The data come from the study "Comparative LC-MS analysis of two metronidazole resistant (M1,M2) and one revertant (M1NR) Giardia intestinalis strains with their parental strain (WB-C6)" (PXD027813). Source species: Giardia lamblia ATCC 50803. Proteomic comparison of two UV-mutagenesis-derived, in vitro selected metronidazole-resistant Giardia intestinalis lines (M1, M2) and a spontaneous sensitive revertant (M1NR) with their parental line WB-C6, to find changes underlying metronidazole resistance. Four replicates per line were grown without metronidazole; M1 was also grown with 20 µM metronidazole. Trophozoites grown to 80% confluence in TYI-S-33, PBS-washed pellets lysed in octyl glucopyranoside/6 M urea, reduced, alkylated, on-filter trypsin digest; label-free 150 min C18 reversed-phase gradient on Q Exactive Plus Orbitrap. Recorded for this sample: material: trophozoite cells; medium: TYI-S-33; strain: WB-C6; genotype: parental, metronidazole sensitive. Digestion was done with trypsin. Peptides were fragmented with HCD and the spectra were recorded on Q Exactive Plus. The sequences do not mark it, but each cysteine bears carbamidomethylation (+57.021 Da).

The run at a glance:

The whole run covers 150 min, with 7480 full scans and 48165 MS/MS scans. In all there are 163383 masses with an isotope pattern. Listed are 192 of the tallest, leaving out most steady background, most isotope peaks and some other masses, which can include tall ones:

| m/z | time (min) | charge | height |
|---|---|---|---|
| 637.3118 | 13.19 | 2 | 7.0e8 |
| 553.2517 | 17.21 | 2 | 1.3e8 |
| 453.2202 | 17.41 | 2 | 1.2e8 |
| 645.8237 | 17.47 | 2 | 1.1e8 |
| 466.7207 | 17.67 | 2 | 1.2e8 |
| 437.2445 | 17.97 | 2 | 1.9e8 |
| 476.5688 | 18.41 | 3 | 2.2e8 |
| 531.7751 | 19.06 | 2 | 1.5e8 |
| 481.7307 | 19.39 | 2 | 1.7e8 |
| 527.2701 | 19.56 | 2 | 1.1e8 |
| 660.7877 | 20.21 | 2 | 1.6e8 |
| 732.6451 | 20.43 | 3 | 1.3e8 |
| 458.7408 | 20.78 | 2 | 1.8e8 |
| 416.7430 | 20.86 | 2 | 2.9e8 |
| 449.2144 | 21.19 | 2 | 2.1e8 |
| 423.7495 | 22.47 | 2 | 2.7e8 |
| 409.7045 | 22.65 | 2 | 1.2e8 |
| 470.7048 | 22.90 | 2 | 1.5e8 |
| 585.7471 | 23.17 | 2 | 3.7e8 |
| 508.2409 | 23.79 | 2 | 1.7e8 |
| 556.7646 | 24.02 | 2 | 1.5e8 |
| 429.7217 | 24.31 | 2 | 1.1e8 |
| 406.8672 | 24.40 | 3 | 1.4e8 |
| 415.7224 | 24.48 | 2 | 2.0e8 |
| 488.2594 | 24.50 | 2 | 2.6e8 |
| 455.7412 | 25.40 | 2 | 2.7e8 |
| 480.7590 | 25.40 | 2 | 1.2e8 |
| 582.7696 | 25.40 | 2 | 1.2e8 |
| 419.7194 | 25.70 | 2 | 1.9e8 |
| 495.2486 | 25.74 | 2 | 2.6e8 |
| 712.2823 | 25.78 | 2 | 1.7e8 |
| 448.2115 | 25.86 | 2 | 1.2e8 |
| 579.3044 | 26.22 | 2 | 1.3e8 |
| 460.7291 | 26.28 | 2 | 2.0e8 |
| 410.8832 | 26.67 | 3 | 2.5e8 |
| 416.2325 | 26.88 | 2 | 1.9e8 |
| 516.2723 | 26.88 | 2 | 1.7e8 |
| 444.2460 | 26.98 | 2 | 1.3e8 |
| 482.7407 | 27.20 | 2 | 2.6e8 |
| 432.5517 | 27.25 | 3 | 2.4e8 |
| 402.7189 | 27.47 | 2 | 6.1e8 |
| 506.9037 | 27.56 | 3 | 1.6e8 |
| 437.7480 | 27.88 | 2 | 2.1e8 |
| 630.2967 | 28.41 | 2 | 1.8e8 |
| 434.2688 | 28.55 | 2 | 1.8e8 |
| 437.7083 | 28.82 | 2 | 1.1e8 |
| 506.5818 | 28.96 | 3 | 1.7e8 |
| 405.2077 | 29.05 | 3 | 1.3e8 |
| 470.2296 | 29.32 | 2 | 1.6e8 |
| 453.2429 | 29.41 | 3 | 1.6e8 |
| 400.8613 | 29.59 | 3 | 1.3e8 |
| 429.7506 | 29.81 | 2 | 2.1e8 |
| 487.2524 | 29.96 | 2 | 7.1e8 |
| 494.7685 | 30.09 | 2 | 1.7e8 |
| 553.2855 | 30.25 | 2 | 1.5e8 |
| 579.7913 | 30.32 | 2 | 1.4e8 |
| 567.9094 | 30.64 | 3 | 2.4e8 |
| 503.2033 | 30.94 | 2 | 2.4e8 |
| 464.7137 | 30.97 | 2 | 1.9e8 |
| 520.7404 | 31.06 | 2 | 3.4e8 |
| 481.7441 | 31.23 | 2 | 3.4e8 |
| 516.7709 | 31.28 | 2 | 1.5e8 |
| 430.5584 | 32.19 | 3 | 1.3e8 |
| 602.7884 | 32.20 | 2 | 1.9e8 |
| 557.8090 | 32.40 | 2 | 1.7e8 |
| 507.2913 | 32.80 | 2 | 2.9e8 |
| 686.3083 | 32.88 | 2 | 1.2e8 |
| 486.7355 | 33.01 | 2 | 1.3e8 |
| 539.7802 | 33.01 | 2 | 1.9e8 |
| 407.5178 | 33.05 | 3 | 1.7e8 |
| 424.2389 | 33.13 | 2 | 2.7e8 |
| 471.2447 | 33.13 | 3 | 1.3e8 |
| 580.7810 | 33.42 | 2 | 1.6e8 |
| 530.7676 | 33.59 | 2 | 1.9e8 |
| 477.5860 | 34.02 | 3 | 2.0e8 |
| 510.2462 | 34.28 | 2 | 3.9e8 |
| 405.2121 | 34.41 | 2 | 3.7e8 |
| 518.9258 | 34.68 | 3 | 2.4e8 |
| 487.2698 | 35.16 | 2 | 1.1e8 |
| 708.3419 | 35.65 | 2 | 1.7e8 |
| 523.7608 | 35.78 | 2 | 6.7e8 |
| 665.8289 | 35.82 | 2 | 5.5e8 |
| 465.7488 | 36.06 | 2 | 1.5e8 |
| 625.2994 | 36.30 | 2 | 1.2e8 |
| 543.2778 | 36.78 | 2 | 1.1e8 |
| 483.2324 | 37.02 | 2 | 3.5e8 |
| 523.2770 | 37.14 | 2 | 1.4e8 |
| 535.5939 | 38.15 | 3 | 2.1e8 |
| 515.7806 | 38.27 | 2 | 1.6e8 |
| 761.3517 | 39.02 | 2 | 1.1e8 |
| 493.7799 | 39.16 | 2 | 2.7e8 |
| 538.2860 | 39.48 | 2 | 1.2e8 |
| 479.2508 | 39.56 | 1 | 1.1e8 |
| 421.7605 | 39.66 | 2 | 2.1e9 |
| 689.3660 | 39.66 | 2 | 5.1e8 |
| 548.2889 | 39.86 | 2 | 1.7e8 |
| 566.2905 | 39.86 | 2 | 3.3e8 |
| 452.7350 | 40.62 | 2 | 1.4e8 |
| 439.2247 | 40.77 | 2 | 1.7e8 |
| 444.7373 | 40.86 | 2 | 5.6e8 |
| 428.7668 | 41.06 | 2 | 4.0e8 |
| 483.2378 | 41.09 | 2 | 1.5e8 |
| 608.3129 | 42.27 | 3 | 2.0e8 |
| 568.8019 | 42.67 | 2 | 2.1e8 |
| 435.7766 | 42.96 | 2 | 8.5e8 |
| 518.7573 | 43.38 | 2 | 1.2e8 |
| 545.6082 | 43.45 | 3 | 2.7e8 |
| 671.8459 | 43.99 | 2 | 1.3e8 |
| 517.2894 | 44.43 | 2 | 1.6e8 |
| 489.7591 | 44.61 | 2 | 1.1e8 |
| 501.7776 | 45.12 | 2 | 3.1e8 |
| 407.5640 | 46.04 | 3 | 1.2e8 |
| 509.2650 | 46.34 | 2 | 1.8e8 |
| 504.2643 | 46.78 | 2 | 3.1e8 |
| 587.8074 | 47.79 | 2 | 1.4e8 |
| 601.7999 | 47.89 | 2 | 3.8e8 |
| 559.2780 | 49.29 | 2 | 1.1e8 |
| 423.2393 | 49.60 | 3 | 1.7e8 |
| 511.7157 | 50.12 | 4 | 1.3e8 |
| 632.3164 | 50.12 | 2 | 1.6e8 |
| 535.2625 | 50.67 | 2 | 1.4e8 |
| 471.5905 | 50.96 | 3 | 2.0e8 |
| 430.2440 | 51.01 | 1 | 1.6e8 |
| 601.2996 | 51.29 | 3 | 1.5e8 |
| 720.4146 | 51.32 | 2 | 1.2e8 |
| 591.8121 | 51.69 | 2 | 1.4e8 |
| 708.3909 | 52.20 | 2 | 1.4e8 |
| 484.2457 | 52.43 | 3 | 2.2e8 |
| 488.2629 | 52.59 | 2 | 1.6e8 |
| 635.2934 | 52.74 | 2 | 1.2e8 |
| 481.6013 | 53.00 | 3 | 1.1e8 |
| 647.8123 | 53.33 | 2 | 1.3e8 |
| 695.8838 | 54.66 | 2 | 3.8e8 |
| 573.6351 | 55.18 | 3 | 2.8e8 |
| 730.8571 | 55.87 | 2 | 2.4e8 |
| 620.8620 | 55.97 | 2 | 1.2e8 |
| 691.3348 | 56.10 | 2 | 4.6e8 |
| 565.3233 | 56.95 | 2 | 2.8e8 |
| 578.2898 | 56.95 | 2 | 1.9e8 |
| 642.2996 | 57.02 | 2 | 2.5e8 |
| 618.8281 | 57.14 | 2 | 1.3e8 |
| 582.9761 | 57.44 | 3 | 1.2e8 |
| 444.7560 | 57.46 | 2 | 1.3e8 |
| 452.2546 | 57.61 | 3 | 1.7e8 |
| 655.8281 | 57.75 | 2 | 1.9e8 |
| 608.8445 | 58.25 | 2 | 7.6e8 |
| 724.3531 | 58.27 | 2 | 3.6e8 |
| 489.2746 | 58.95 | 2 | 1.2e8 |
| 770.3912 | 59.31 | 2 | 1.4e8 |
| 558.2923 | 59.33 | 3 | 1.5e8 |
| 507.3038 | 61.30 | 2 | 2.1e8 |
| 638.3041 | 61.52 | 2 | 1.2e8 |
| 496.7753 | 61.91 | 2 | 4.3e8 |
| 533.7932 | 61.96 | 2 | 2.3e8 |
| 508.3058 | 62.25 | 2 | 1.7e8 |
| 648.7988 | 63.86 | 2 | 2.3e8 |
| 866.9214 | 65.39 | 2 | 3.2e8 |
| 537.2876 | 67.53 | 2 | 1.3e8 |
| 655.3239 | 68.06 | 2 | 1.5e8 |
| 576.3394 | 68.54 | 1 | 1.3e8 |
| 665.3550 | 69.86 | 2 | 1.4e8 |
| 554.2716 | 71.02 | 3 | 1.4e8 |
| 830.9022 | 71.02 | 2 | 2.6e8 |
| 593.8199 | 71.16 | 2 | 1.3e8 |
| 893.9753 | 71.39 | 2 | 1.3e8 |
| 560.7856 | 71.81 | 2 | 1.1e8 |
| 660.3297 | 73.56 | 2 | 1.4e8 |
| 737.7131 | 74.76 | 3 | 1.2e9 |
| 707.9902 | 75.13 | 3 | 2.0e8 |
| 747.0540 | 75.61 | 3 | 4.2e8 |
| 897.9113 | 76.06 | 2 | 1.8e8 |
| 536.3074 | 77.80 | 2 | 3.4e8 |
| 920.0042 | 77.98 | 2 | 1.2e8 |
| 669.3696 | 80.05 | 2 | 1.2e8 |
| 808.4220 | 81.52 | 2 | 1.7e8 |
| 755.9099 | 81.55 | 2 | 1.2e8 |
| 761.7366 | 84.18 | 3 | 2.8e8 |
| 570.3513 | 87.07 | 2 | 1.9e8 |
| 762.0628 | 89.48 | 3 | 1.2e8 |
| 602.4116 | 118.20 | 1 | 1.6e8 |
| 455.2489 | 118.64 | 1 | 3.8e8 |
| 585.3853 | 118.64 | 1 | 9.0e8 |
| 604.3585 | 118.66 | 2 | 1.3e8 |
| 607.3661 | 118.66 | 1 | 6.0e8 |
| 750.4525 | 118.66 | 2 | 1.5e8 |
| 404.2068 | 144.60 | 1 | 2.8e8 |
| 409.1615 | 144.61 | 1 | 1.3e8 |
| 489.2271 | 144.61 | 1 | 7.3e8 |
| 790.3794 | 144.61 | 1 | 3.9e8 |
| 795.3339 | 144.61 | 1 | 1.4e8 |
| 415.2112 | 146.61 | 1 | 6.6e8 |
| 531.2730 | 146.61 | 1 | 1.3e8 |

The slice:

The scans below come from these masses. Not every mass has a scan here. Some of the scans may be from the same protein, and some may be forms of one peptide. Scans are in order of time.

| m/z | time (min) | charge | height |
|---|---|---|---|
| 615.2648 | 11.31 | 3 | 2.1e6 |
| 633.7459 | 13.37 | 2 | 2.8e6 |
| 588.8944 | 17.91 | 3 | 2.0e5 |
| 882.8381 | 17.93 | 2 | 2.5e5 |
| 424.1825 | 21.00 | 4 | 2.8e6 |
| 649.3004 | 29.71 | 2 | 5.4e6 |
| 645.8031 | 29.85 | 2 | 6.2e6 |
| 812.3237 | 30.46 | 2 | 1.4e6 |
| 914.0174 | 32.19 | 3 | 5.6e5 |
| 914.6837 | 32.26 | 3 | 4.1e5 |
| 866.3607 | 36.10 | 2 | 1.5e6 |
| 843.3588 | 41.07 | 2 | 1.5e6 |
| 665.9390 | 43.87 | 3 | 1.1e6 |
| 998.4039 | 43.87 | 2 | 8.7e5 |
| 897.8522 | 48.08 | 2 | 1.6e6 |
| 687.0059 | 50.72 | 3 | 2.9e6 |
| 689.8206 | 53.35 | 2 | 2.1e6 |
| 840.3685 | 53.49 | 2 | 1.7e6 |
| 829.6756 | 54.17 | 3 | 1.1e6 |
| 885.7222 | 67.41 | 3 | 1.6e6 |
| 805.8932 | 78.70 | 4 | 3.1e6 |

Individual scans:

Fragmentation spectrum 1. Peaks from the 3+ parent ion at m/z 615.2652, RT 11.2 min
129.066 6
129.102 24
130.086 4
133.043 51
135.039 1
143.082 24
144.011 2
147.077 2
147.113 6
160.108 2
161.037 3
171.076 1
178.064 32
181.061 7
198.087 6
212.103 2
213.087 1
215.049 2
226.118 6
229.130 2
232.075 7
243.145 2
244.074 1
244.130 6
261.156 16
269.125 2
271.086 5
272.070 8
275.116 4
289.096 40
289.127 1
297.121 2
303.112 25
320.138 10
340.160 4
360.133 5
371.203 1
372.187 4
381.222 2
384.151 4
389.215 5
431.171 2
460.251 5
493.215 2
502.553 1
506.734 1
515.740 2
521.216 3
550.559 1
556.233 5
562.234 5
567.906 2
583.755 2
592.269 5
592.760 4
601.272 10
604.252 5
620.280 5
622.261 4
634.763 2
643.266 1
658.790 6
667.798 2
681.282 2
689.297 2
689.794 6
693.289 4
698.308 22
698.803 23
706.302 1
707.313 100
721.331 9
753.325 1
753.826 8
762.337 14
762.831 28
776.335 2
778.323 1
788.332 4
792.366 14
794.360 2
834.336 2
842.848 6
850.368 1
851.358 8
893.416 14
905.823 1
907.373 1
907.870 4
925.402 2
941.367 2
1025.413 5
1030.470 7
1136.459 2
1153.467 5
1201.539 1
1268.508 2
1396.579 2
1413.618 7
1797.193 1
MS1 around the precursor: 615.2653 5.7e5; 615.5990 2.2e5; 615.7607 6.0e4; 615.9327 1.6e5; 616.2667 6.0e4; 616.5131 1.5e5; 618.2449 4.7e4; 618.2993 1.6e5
Explained peaks: y1-H2O at 129.10; y1-NH3 at 130.09; immonium C(cam) at 133.04; b2 at 143.08; y1 at 147.11; internal PD at 213.09; internal QP at 226.12; internal AC at 232.08; y2-H2O at 243.15; y2-NH3 at 244.13; y2 at 261.16; a3 at 275.12; internal CQ at 289.10; b3 at 303.11; internal ACQ at 360.13; y3-H2O at 371.20; y3-NH3 at 372.19; internal PDGN at 384.15; y3 at 389.22; b4 at 431.17; y4 at 460.25; y9-H2O^2+ at 506.73; y9^2+ at 515.74; b11^2+ at 562.23; y15^3+ at 567.91; y11-H2O^2+ at 592.27; y11-NH3^2+ at 592.76; y11^2+ at 601.27; y5 at 620.28; internal PDGNHT at 622.26; y12^2+ at 658.79; y13-H2O^2+ at 698.31; y13-NH3^2+ at 698.80; y13^2+ at 707.31; y6 at 721.33; y14-H2O^2+ at 762.34; y14-NH3^2+ at 762.83; y7 at 792.37; y15-NH3^2+ at 842.85; y15^2+ at 851.36; y8 at 893.42; y9 at 1030.47; y11 at 1201.54; y13-NH3 at 1396.58; y13 at 1413.62
Proposed sequence: AACQPDGNHTATCAQNK - 0.99
Source protein: VSP (GL50803_00116477, A8BSC1)

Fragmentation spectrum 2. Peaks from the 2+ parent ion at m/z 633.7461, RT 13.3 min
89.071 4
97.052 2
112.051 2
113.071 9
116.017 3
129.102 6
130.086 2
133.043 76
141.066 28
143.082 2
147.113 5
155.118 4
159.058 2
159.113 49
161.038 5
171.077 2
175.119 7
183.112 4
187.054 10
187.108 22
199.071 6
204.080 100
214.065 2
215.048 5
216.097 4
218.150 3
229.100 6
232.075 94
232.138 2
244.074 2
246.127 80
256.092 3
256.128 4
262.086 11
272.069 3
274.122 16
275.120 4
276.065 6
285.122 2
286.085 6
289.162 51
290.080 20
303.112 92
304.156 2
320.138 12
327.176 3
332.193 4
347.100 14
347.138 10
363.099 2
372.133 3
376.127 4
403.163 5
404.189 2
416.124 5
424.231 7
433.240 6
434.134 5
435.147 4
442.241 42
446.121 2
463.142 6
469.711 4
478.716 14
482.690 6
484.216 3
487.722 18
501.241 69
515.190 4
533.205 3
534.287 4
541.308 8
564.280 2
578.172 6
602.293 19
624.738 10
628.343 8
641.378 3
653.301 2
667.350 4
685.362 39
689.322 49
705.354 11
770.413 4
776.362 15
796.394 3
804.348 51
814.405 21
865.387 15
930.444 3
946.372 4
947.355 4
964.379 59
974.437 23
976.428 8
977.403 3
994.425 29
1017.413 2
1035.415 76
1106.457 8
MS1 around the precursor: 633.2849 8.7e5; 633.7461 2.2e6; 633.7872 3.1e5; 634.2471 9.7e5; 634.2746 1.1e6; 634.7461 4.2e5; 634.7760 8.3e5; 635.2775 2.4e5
Explained peaks: a1 at 133.04; internal AA at 143.08; y1 at 175.12; a2 at 204.08; b2-H2O at 214.07; b2 at 232.08; y2 at 232.14; a3 at 275.12; internal CD at 276.07; y3 at 289.16; b3 at 303.11; internal ACD at 347.10; internal CDS at 363.10; y4 at 404.19; internal ACDS at 434.13; a4 at 435.15; b4 at 463.14; y9^2+ at 482.69; y5-NH3 at 484.22; y5 at 501.24; b5 at 578.17; y6 at 602.29; prec-H2O^2+ at 624.74; y7 at 689.32; y8 at 804.35; y9-H2O at 946.37; y9-NH3 at 947.36; y9 at 964.38; y10-H2O at 1017.41; y10 at 1035.42; y11 at 1106.46
Proposed sequence: CAACDSTPDGGR - 0.99
Source protein: VSP (GL50803_00116477, A8BSC1)

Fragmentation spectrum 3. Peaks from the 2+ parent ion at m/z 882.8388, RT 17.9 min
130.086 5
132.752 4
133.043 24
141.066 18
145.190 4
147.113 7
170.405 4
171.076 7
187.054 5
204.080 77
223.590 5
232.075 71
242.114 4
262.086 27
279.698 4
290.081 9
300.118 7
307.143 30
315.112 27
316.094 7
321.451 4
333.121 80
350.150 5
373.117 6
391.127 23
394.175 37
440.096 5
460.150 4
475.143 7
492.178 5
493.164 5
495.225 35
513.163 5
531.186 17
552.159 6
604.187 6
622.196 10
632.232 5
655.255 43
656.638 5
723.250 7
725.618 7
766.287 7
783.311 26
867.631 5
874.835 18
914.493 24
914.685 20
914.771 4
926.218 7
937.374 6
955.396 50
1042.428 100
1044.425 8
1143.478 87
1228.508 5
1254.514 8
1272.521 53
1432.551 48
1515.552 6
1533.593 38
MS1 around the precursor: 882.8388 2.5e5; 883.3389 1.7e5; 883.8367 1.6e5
Explained peaks: y1-NH3 at 130.09; a1 at 133.04; y1 at 147.11; a2 at 204.08; b2 at 232.08; internal TC at 262.09; internal CE at 290.08; y2 at 307.14; b3-H2O at 315.11; b3 at 333.12; internal TCE-H2O at 373.12; internal TCE at 391.13; y3 at 394.18; b4-H2O at 475.14; internal TCET at 492.18; y4 at 495.23; b5-H2O at 604.19; b5 at 622.20; y5 at 655.26; b6 at 723.25; y6-NH3 at 766.29; y6 at 783.31; y8 at 955.40; y9 at 1042.43; y10 at 1143.48; y11-H2O at 1254.51; y11 at 1272.52; y12 at 1432.55; y13 at 1533.59
Proposed sequence: CATCETSATQCTSCK - 0.99
Source protein: VSP (GL50803_00116477, A8BSC1)

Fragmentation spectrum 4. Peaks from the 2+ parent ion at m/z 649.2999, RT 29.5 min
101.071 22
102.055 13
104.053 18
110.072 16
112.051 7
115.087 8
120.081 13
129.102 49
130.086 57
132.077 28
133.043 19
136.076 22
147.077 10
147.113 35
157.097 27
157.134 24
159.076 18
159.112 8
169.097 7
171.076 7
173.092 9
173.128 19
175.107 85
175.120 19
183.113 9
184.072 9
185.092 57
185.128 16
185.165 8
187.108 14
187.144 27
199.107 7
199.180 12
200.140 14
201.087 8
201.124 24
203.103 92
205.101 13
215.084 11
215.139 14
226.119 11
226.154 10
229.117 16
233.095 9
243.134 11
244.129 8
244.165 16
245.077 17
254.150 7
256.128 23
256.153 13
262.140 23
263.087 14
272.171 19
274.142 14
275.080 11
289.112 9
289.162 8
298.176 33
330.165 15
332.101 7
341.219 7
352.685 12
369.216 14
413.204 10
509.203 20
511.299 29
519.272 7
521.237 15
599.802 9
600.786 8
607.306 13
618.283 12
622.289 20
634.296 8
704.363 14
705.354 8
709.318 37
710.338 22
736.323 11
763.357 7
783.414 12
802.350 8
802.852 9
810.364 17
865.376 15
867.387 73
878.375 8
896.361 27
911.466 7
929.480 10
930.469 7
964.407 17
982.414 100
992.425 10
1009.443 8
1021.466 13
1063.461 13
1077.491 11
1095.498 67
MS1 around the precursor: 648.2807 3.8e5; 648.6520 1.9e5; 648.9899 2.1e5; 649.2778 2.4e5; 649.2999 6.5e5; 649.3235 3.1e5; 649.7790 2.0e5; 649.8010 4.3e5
Explained peaks: y1-H2O at 129.10; y1-NH3 at 130.09; immonium C(cam) at 133.04; y1 at 147.11; internal GT at 159.08; a2 at 175.11; b2-H2O at 185.09; internal TL-CO at 187.14; internal LD-CO at 201.12; b2 at 203.10; internal TL at 215.14; internal LD at 229.12; y2-H2O at 244.13; y2 at 262.14; b3-H2O at 298.18; internal TLD at 330.17; b4-H2O at 413.20; y4 at 521.24; y5 at 622.29; y6 at 709.32; y7 at 810.36; y8 at 867.39; y9-H2O at 964.41; y9 at 982.41; y10-H2O at 1077.49; y10 at 1095.50
Proposed sequence: TTLDGTSTCVDK - 0.99
Source protein: VSP (GL50803_00116477, A8BSC1)

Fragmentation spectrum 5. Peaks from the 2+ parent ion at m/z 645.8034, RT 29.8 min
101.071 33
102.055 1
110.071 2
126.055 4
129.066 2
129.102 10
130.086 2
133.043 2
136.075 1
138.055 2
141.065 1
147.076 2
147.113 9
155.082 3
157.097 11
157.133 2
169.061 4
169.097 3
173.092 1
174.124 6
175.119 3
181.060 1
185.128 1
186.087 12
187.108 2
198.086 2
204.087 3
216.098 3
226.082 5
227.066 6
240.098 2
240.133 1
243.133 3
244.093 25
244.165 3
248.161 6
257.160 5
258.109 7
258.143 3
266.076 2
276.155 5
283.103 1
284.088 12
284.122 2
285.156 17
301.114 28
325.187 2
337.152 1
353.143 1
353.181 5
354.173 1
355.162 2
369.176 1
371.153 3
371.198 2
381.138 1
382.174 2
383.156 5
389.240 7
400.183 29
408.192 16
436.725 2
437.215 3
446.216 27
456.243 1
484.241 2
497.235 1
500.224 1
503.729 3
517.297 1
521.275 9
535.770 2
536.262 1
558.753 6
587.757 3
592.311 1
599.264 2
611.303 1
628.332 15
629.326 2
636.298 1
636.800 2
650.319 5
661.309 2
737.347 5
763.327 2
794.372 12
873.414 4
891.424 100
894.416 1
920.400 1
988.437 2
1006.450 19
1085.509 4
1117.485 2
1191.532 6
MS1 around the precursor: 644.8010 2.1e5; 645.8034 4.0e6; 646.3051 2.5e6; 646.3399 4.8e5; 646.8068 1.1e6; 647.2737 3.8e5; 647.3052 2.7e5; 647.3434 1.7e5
Explained peaks: immonium Q at 101.07; immonium E at 102.06; a2 at 129.10; y1-NH3 at 130.09; immonium C(cam) at 133.04; y1 at 147.11; internal PG at 155.08; b2 at 157.10; internal GQ at 186.09; internal QD-CO at 216.10; internal EI at 243.13; internal QD at 244.09; y2 at 248.16; a3 at 257.16; b3 at 285.16; internal GQD at 301.11; y6^2+ at 369.18; b4-H2O at 382.17; b4-NH3 at 383.16; b4 at 400.18; y3 at 408.19; y8-H2O^2+ at 437.22; y8^2+ at 446.22; internal PGSEI at 484.24; b5 at 497.24; y9^2+ at 503.73; y4 at 521.28; y10-H2O^2+ at 558.75; y11-NH3^2+ at 587.76; prec-H2O^2+ at 636.80; y5 at 650.32; y6 at 737.35; y7 at 794.37; y8-H2O at 873.41; y8 at 891.42; y9-H2O at 988.44; y9 at 1006.45; y10-NH3 at 1117.49; y11 at 1191.53
Proposed sequence: VGQDPGSEICTK - 0.99
Source protein: VSP (GL50803_00116477, A8BSC1)

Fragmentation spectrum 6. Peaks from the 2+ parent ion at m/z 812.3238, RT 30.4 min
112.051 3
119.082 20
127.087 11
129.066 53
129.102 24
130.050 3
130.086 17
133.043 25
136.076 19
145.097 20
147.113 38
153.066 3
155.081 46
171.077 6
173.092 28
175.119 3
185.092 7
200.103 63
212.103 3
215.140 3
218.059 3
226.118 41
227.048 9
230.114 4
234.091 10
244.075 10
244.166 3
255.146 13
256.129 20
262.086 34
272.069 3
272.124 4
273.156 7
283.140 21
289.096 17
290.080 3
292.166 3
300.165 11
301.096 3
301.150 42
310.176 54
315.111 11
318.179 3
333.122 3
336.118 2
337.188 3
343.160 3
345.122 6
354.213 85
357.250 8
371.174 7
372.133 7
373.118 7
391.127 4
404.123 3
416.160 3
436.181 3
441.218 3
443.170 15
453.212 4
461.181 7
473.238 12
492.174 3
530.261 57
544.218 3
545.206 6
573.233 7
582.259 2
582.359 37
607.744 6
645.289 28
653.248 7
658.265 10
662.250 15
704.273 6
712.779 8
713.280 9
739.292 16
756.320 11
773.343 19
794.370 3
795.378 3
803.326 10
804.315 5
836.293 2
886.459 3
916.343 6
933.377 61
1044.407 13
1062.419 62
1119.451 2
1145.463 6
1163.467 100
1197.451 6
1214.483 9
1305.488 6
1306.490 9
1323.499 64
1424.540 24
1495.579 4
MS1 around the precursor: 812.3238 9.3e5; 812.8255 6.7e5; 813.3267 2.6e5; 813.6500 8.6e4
Explained peaks: b2 at 129.07; y1-H2O at 129.10; y1-NH3 at 130.09; immonium C(cam) at 133.04; immonium Y at 136.08; internal AT-CO at 145.10; y1 at 147.11; internal AT-H2O at 155.08; internal AT at 173.09; b3 at 200.10; internal TC-CO at 234.09; internal TC-H2O at 244.08; internal TC at 262.09; internal EC-H2O at 272.07; a4 at 273.16; b4-H2O at 283.14; internal CQ at 289.10; internal EC at 290.08; y2-H2O at 292.17; b4 at 301.15; y2 at 310.18; internal ATC-H2O at 315.11; internal ATC at 333.12; internal DGY at 336.12; internal CTE-H2O at 373.12; internal CTE at 391.13; internal CQD at 404.12; b5-H2O at 443.17; b5 at 461.18; y3 at 473.24; internal TCTE at 492.17; y4 at 530.26; b6-H2O at 544.22; y9-H2O^2+ at 573.23; y5 at 645.29; y10-H2O^2+ at 653.25; y10^2+ at 662.25; y11^2+ at 712.78; y11^2+ M+1 at 713.28; y12-H2O^2+ at 739.29; y6-NH3 at 756.32; y6 at 773.34; prec-H2O^2+ at 803.33; y7-NH3 at 916.34; y7 at 933.38; y8-H2O at 1044.41; y8 at 1062.42; y9-H2O at 1145.46; y9 at 1163.47; y10-H2O at 1305.49; y10-H2O M+1 at 1306.49; y10 at 1323.50; y11 at 1424.54; y12 at 1495.58
Proposed sequence: GAATCTECQDGYYK - 0.99
Source protein: VSP (GL50803_00116477, A8BSC1)

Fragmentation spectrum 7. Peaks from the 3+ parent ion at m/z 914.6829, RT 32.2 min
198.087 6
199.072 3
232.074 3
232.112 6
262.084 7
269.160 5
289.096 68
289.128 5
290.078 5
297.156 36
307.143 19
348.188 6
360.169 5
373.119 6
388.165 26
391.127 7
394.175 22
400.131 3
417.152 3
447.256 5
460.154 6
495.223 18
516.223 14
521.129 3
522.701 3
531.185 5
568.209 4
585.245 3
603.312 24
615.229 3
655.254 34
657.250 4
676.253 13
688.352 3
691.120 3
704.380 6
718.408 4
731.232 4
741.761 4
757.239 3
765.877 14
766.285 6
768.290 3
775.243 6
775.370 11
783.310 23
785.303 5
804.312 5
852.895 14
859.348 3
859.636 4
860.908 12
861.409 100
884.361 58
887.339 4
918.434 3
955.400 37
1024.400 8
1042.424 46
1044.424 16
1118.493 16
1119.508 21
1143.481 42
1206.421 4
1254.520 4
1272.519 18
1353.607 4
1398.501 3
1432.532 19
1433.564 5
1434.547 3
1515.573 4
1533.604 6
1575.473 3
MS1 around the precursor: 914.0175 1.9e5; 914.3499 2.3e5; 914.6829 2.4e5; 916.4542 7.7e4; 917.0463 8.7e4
Explained peaks: internal AC at 232.07; internal TC at 262.08; b3 at 289.10; internal CE at 290.08; y2 at 307.14; a4 at 360.17; internal TCE-H2O at 373.12; b4 at 388.17; internal TCE at 391.13; y3 at 394.18; internal QCQ at 417.15; y4 at 495.22; b5 at 516.22; y5 at 655.25; b6 at 676.25; y6-NH3 at 766.29; y6 at 783.31; b7 at 804.31; y7 at 884.36; y8 at 955.40; y9 at 1042.42; y10 at 1143.48; y11 at 1272.52; y13-H2O at 1515.57; y13 at 1533.60
Proposed sequence: GACVQCQGNCATCETSATQCTSCK isolated at M+3 - 0.80 / GACVQCQGN[Deamidated]CATCETSATQCTSCK isolated at M+2 - 0.15
The 1 Da shift has two readings: isotope or deamidation.
Source protein: VSP (GL50803_00116477, A8BSC1)

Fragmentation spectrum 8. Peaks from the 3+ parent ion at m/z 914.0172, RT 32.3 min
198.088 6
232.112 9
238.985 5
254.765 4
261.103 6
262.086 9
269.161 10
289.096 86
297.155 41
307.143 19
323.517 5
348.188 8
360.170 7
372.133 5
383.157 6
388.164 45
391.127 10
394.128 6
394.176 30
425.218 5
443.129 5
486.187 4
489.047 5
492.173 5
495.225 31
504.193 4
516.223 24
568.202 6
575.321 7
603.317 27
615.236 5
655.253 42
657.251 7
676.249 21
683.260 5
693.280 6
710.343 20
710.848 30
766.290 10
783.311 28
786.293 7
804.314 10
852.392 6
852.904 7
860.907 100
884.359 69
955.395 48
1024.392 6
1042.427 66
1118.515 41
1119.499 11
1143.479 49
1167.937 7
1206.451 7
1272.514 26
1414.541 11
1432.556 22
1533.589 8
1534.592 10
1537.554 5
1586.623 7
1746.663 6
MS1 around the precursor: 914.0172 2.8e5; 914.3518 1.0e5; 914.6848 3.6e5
Explained peaks: a3 at 261.10; internal TC at 262.09; b3 at 289.10; y2 at 307.14; a4 at 360.17; y6-H2O^2+ at 383.16; b4 at 388.16; internal TCE at 391.13; y3 at 394.18; internal TCET at 492.17; y4 at 495.23; b5 at 516.22; y5 at 655.25; b6 at 676.25; y6-NH3 at 766.29; y6 at 783.31; b7-H2O at 786.29; b7 at 804.31; y7 at 884.36; y8 at 955.40; y9 at 1042.43; y10 at 1143.48; y20-NH3^2+ at 1167.94; b11 at 1206.45; y11 at 1272.51; y12-H2O at 1414.54; y12 at 1432.56; y13 at 1533.59; y13 M+1 at 1534.59; y14-H2O at 1586.62; y15-H2O at 1746.66
Proposed sequence: GACVQCQGNCATCETSATQCTSCK isolated at M+1 - 0.99
Source protein: VSP (GL50803_00116477, A8BSC1)

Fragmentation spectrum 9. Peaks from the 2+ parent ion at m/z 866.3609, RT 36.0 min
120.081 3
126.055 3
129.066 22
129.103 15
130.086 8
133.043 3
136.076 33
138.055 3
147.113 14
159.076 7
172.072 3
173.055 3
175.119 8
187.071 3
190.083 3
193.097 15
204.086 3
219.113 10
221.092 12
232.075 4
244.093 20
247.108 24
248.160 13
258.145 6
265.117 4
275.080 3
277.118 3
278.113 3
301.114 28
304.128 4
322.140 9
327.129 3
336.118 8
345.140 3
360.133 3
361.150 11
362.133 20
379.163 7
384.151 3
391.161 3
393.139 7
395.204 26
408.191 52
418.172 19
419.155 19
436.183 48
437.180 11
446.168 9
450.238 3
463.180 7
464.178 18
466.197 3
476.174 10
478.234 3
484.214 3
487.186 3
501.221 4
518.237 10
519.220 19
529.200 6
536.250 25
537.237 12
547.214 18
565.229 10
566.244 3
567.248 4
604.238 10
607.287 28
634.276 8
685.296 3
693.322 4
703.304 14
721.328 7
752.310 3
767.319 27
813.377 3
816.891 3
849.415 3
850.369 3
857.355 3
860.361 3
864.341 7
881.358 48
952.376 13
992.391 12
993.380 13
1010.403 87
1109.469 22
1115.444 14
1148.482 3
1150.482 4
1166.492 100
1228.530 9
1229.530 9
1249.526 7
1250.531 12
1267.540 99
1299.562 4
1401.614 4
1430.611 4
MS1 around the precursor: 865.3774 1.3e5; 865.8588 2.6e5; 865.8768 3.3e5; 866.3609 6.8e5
Explained peaks: b2 at 129.07; y1-H2O at 129.10; y1-NH3 at 130.09; immonium C(cam) at 133.04; immonium Y at 136.08; y1 at 147.11; internal TG at 159.08; internal DG at 173.06; internal AD at 187.07; internal GY-CO at 193.10; internal GY at 221.09; internal CA at 232.08; b3 at 244.09; internal YT-H2O at 247.11; y2 at 248.16; internal TGV at 258.15; internal YT at 265.12; internal NC at 275.08; b4 at 301.11; internal GYT-H2O at 304.13; internal GYT at 322.14; internal DGY at 336.12; internal CAQ at 360.13; internal GYTG at 379.16; y3-NH3 at 391.16; y3 at 408.19; a5 at 436.18; b5-H2O at 446.17; b5 at 464.18; y4-H2O at 518.24; y4-NH3 at 519.22; y4 at 536.25; b6-H2O at 547.21; b6 at 565.23; b7-H2O at 604.24; y5 at 607.29; y11^2+ at 634.28; b8-H2O at 703.30; y6 at 767.32; y7-NH3 at 864.34; y7 at 881.36; y8-H2O at 992.39; y8-NH3 at 993.38; y8 at 1010.40; y9 at 1109.47; y10-H2O at 1148.48; y10 at 1166.49; y11-H2O at 1249.53; y11-H2O M+1 at 1250.53; y11 at 1267.54; y12 at 1430.61
Proposed sequence: GADGYTGVENCAQCTK isolated at M+1 - 0.99
Source protein: VSP (GL50803_00116477, A8BSC1)

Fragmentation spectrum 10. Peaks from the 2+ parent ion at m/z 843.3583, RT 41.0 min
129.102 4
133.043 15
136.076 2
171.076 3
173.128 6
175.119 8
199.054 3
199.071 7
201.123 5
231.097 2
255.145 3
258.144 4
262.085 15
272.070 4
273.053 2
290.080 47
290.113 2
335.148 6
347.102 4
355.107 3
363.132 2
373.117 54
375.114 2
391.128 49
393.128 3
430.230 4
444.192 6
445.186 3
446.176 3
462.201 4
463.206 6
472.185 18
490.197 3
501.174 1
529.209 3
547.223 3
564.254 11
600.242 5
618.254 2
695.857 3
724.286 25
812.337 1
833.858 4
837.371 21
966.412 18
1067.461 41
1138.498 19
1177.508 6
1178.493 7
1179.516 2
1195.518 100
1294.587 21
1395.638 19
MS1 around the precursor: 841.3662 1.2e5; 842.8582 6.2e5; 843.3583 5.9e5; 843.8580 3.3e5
Explained peaks: a1 at 133.04; internal TV-CO at 173.13; y1 at 175.12; internal TV at 201.12; internal ET at 231.10; internal TVG at 258.14; a2 at 262.09; b2-H2O at 272.07; b2 at 290.08; y2 at 335.15; a3 at 363.13; b3-H2O at 373.12; b3 at 391.13; y3-NH3 at 446.18; a4 at 462.20; y3 at 463.21; b4-H2O at 472.19; b4 at 490.20; b5-H2O at 529.21; b5 at 547.22; y4 at 564.25; b6-H2O at 600.24; b6 at 618.25; y5 at 724.29; prec-H2O^2+ at 833.86; y6 at 837.37; y7 at 966.41; y8 at 1067.46; y9 at 1138.50; y10-H2O at 1177.51; y10-NH3 at 1178.49; y10 at 1195.52; y11 at 1294.59; y12 at 1395.64
Proposed sequence: CETVGATEICTQCR isolated at M+1 - 0.99
Source protein: VSP (GL50803_00116477, A8BSC1)

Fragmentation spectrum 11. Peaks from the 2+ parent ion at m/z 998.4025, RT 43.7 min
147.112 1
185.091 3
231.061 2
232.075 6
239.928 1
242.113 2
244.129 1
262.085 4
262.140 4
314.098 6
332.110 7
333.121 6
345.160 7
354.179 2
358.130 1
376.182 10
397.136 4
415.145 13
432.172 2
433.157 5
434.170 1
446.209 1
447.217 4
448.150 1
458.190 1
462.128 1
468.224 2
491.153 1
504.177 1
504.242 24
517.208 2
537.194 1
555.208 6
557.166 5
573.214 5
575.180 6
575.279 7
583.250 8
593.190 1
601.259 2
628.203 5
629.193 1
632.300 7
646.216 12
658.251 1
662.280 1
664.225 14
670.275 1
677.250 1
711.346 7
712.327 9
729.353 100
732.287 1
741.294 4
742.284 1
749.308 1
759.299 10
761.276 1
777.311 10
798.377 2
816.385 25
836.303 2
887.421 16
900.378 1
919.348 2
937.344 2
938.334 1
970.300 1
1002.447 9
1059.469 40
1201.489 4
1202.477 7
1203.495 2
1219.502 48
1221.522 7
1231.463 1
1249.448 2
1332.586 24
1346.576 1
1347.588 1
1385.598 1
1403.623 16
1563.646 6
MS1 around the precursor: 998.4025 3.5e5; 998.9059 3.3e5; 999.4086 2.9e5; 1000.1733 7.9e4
Explained peaks: y1 at 147.11; internal SP at 185.09; b2 at 231.06; internal CA at 232.08; internal SPG at 242.11; y2-H2O at 244.13; internal TC at 262.09; y2 at 262.14; b3-H2O at 314.10; b3 at 332.11; internal TCA at 333.12; internal CAL at 345.16; internal PGAGA at 354.18; y3 at 376.18; b4-H2O at 415.15; b4 at 433.16; internal TTCA at 434.17; internal TCAL at 446.21; y4 at 447.22; internal PGAGAN at 468.22; y5 at 504.24; b5-H2O at 575.18; y6 at 575.28; b5 at 593.19; y7 at 632.30; b6-H2O at 646.22; b6 at 664.23; y8-H2O at 711.35; y8-NH3 at 712.33; y8 at 729.35; b7-H2O at 759.30; b7 at 777.31; y9-H2O at 798.38; y9 at 816.39; y10 at 887.42; b8 at 937.34; y11 at 1002.45; y12 at 1059.47; y13-H2O at 1201.49; y13-NH3 at 1202.48; y13 at 1219.50; b12-H2O at 1249.45; y14 at 1332.59; y15 at 1403.62; y16 at 1563.65
Proposed sequence: DDTTCALCGDASPGAGANDK - 0.99
Source protein: VSP (GL50803_00116477, A8BSC1)

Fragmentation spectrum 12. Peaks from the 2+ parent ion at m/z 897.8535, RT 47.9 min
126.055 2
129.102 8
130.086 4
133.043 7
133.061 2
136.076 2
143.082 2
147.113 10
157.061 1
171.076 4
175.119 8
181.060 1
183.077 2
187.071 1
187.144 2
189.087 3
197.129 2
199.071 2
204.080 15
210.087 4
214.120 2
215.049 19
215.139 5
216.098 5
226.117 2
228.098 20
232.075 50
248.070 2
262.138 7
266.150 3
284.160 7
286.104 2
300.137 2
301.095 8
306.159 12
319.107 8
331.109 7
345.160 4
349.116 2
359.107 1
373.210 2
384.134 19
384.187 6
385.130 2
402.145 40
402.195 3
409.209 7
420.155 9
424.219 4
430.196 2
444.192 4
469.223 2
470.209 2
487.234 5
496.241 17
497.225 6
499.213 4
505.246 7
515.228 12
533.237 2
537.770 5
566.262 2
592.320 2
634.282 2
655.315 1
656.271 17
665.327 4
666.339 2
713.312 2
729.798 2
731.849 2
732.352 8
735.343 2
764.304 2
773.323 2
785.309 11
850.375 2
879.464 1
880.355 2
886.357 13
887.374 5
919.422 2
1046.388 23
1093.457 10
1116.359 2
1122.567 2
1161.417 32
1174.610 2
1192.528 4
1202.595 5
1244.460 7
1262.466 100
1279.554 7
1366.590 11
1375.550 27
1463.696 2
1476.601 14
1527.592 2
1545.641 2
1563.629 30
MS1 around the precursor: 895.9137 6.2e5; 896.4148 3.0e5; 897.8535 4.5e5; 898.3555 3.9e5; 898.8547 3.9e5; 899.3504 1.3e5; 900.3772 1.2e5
Explained peaks: y1-H2O at 129.10; y1-NH3 at 130.09; immonium C(cam) at 133.04; y1 at 147.11; internal ST-H2O at 171.08; internal TI-CO at 187.14; internal ST at 189.09; internal TI-H2O at 197.13; a2 at 204.08; internal TI at 215.14; b2 at 232.08; internal CS at 248.07; y2 at 262.14; b3-H2O at 301.10; b3 at 319.11; internal CST-H2O at 331.11; internal CST at 349.12; b4-H2O at 402.15; y3 at 409.21; b4 at 420.16; y4 at 496.24; a5 at 505.25; b5-H2O at 515.23; b5 at 533.24; b6 at 634.28; y5 at 656.27; y12-H2O^2+ at 729.80; y6 at 785.31; y7 at 886.36; y8 at 1046.39; y9 at 1161.42; y10-H2O at 1244.46; y10 at 1262.47; y11 at 1375.55; y12 at 1476.60; y13 at 1563.63
Proposed sequence: ACSTITDCTECSFDK - 0.99
Source protein: VSP (GL50803_00116477, A8BSC1)
Likely also present: ESGGVSSVNEDNSIDMR/2 at m/z 898.39, with y1 at 175.12; y2 at 306.16; b5 at 430.20; y6 at 735.34; y7 at 850.38; y9 at 1093.46; y10 at 1192.53; y11 at 1279.55; y12 at 1366.59

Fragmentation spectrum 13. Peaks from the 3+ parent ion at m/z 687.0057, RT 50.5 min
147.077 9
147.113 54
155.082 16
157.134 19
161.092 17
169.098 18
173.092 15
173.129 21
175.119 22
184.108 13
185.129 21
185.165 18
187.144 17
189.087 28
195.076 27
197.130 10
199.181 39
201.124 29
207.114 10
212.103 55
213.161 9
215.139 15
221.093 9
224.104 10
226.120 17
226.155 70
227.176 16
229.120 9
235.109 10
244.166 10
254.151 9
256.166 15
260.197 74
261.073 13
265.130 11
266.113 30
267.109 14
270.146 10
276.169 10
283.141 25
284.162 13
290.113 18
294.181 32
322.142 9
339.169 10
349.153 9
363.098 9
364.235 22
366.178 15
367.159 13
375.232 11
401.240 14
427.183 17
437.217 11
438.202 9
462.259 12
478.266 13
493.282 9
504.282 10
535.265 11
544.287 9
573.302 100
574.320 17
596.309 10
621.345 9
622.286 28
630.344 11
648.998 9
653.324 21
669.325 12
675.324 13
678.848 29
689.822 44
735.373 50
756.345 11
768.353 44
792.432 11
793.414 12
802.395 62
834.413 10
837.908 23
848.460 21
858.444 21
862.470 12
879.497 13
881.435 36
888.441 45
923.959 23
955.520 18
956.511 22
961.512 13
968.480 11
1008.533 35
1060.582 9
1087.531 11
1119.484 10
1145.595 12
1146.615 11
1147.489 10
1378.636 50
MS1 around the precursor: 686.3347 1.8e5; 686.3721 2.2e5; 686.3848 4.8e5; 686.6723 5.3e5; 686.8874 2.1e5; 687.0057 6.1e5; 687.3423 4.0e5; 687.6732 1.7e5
Explained peaks: y1 at 147.11; a2 at 184.11; b2-NH3 at 195.08; b2 at 212.10; y2 at 260.20; b3-H2O at 265.13; b3-NH3 at 266.11; internal PAT at 270.15; b3 at 283.14; internal CSD at 363.10; b4-H2O at 366.18; b4-NH3 at 367.16; b5-H2O at 437.22; b5-NH3 at 438.20; y4 at 462.26; internal PKPGSE at 596.31; y5 at 622.29; b13-H2O^2+ at 653.32; y12^2+ at 689.82; y6 at 735.37; y14^2+ at 802.40; y15^2+ at 837.91; y7 at 848.46; y16^2+ at 888.44; y17^2+ at 923.96; y12 at 1378.64
Proposed sequence: NPATAPKPGSECILCSDIK isolated at M+1 - 0.99
Source protein: VSP (GL50803_00116477, A8BSC1)

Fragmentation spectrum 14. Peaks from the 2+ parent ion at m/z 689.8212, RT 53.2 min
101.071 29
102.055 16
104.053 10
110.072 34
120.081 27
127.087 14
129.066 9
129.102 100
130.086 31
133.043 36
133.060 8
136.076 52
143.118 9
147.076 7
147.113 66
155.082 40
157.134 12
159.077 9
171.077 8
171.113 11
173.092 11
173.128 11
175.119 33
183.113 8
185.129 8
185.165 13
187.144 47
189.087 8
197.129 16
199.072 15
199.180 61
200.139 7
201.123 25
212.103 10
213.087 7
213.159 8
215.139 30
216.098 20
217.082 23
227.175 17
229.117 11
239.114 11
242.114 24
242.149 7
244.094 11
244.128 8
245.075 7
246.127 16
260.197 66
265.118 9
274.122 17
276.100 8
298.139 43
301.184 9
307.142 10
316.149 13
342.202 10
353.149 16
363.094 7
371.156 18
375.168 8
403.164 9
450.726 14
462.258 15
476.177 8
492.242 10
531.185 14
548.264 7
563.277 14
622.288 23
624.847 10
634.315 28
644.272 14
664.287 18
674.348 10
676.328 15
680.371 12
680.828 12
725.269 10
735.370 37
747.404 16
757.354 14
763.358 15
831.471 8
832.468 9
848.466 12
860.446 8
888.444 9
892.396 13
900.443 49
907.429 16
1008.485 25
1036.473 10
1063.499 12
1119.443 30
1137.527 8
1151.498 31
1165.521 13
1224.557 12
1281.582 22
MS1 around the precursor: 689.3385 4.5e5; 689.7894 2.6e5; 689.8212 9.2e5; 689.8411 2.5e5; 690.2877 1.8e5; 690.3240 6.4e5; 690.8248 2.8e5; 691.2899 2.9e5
Explained peaks: immonium E at 102.06; a2 at 127.09; y1-H2O at 129.10; y1-NH3 at 130.09; immonium C(cam) at 133.04; y1 at 147.11; b2 at 155.08; b3 at 242.11; y2 at 260.20; internal SDI-H2O at 298.14; internal SDI at 316.15; b4-H2O at 353.15; b4 at 371.16; internal ECI at 403.16; y4 at 462.26; internal LCSD at 476.18; b5 at 531.19; y5 at 622.29; b6 at 644.27; y6 at 735.37; b7 at 757.35; y8 at 1008.49; b10 at 1119.44; y9 at 1137.53; y10 at 1224.56; y11 at 1281.58
Proposed sequence: PGSECILCSDIK - 0.99
Source protein: VSP (GL50803_00116477, A8BSC1)

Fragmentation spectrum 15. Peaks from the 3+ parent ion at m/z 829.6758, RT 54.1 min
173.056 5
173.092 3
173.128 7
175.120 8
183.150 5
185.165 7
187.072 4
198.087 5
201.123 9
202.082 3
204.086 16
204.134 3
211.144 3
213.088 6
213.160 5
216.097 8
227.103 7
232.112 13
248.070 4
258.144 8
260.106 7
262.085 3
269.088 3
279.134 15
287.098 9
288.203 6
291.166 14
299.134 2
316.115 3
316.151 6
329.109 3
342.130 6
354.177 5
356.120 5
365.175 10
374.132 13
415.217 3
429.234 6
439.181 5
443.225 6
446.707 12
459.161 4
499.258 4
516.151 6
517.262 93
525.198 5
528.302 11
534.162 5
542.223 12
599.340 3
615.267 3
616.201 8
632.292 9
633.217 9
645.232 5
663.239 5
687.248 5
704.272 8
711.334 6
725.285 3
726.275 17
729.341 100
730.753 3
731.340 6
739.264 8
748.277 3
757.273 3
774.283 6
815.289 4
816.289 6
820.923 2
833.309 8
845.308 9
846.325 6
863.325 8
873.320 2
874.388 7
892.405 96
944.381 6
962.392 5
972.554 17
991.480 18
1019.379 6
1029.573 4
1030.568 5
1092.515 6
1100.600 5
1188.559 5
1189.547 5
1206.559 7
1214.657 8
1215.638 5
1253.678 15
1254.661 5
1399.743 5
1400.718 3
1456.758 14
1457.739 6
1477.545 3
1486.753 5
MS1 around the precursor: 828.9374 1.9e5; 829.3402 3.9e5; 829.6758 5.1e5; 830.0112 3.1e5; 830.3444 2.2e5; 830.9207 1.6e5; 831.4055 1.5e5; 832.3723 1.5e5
Explained peaks: b2 at 173.06; internal TV-CO at 173.13; internal EG at 187.07; internal TN-H2O at 198.09; internal TV at 201.12; internal NS at 202.08; y2 at 204.13; internal PD at 213.09; internal TN at 216.10; internal PE at 227.10; internal CV-CO at 232.11; internal SC at 248.07; internal CV at 260.11; internal CT at 262.09; b3-H2O at 269.09; b3 at 287.10; y3 at 291.17; internal EGE at 316.12; internal DPE at 342.13; b4-H2O at 356.12; y7^2+ at 365.18; b4 at 374.13; internal PDPE at 439.18; y8^2+ at 446.71; y5-H2O at 499.26; b5-H2O at 516.15; y5 at 517.26; b5 at 534.16; y6-NH3 at 615.27; b6-NH3 at 616.20; y6 at 632.29; b7-NH3 at 687.25; b7 at 704.27; y7-H2O at 711.33; y7 at 729.34; b8-H2O at 815.29; b8-NH3 at 816.29; b8 at 833.31; b9-NH3 at 873.32; y8-H2O at 874.39; y8 at 892.41; y9 at 991.48; b10 at 1019.38; y10 at 1092.52; y11-H2O at 1188.56; y11-NH3 at 1189.55; y11 at 1206.56; b14-H2O at 1477.55
Proposed sequence: DGNSCVAEGECTNTVYPDPESGK isolated at M+1 - 0.99
Source protein: VSP (GL50803_00116477, A8BSC1)

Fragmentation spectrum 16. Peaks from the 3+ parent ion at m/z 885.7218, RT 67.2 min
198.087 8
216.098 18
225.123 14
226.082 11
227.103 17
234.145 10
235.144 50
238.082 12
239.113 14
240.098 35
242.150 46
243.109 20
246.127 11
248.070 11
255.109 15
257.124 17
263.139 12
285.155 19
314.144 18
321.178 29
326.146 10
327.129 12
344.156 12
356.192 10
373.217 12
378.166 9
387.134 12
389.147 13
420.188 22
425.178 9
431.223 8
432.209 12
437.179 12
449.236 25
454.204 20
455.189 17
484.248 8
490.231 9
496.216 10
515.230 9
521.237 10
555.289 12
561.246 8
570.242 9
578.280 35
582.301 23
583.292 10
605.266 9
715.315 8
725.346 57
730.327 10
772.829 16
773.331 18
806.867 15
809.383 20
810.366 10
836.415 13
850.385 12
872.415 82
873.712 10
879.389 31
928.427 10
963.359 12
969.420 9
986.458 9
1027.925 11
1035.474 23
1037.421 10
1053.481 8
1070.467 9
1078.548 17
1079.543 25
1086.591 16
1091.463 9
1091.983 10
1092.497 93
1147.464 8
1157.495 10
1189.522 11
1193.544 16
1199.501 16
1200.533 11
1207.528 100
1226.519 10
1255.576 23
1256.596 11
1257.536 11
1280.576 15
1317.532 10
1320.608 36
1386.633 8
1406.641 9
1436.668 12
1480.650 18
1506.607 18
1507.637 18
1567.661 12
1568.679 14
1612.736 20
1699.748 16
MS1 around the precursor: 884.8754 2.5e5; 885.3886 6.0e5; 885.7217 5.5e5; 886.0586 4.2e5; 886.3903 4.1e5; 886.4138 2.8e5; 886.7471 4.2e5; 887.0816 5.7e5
Explained peaks: internal QS-H2O at 198.09; internal QS at 216.10; y4^2+ at 225.12; internal PE at 227.10; y2 at 234.15; b2-H2O at 239.11; b2-NH3 at 240.10; internal SC at 248.07; b2 at 257.12; y3 at 321.18; b3-H2O at 326.15; b3-NH3 at 327.13; b3 at 344.16; internal PEC at 387.13; internal CLD at 389.15; y4-H2O at 431.22; y4-NH3 at 432.21; y4 at 449.24; b4-H2O at 454.20; b4-NH3 at 455.19; internal KPEC at 515.23; y5-NH3 at 561.25; y5 at 578.28; b5-H2O at 582.30; b5-NH3 at 583.29; b12-H2O^2+ at 715.32; y6 at 725.35; b13-H2O^2+ at 772.83; b13-H2O^2+ M+1 at 773.33; b7-NH3 at 809.38; y7 at 872.42; prec-H2O^3+ at 879.39; b8-NH3 at 969.42; y17^2+ at 1027.93; y8 at 1035.47; b9-NH3 at 1070.47; y18^2+ at 1091.98; y9 at 1092.50; b10-NH3 at 1157.50; y10-H2O at 1189.52; y10 at 1207.53; b11-NH3 at 1317.53; y11 at 1320.61; y12 at 1480.65; y13 at 1567.66
Proposed sequence: QQSQKPECTSCLDGYFFEQSSK isolated at M+1 - 0.99
Source protein: VSP (GL50803_00116477, A8BSC1)

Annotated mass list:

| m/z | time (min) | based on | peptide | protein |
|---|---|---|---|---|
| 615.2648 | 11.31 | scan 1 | AACQPDGNHTATCAQNK | VSP (A8BSC1) |
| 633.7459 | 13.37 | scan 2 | CAACDSTPDGGR | VSP (A8BSC1) |
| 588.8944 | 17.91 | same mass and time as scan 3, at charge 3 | CATCETSATQCTSCK | VSP (A8BSC1) |
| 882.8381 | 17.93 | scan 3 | CATCETSATQCTSCK | VSP (A8BSC1) |
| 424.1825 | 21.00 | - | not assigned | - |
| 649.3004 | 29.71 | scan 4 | TTLDGTSTCVDK | VSP (A8BSC1) |
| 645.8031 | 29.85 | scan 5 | VGQDPGSEICTK | VSP (A8BSC1) |
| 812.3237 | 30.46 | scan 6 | GAATCTECQDGYYK | VSP (A8BSC1) |
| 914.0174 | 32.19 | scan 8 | GACVQCQGNCATCETSATQCTSCK isolated at M+1 | VSP (A8BSC1) |
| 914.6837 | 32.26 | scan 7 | GACVQCQGNCATCETSATQCTSCK isolated at M+3 (uncertain) | VSP (A8BSC1) |
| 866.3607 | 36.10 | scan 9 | GADGYTGVENCAQCTK isolated at M+1 | VSP (A8BSC1) |
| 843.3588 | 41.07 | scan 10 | CETVGATEICTQCR isolated at M+1 | VSP (A8BSC1) |
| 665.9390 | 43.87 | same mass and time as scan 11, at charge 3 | DDTTCALCGDASPGAGANDK | VSP (A8BSC1) |
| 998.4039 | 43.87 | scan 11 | DDTTCALCGDASPGAGANDK | VSP (A8BSC1) |
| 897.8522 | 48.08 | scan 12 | ACSTITDCTECSFDK | VSP (A8BSC1) |
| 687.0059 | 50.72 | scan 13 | NPATAPKPGSECILCSDIK isolated at M+1 | VSP (A8BSC1) |
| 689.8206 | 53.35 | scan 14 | PGSECILCSDIK | VSP (A8BSC1) |
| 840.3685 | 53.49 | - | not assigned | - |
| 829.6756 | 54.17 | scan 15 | DGNSCVAEGECTNTVYPDPESGK isolated at M+1 | VSP (A8BSC1) |
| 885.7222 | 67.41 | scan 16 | QQSQKPECTSCLDGYFFEQSSK isolated at M+1 | VSP (A8BSC1) |
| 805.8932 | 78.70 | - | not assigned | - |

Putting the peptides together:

- Scans 1, 2, 3, 4, 5, 6, 7, 8, 9, 10, 11, 12, 13, 14, 15 and 16: 15 peptides of VSP (GL50803_00116477, A8BSC1). These scans cover residues 15-45, 100-111, 129-163, 169-182, 186-209, 216-238, 241-255, 273-284, 300-319, 330-351 and 388-399 of its 748 residues.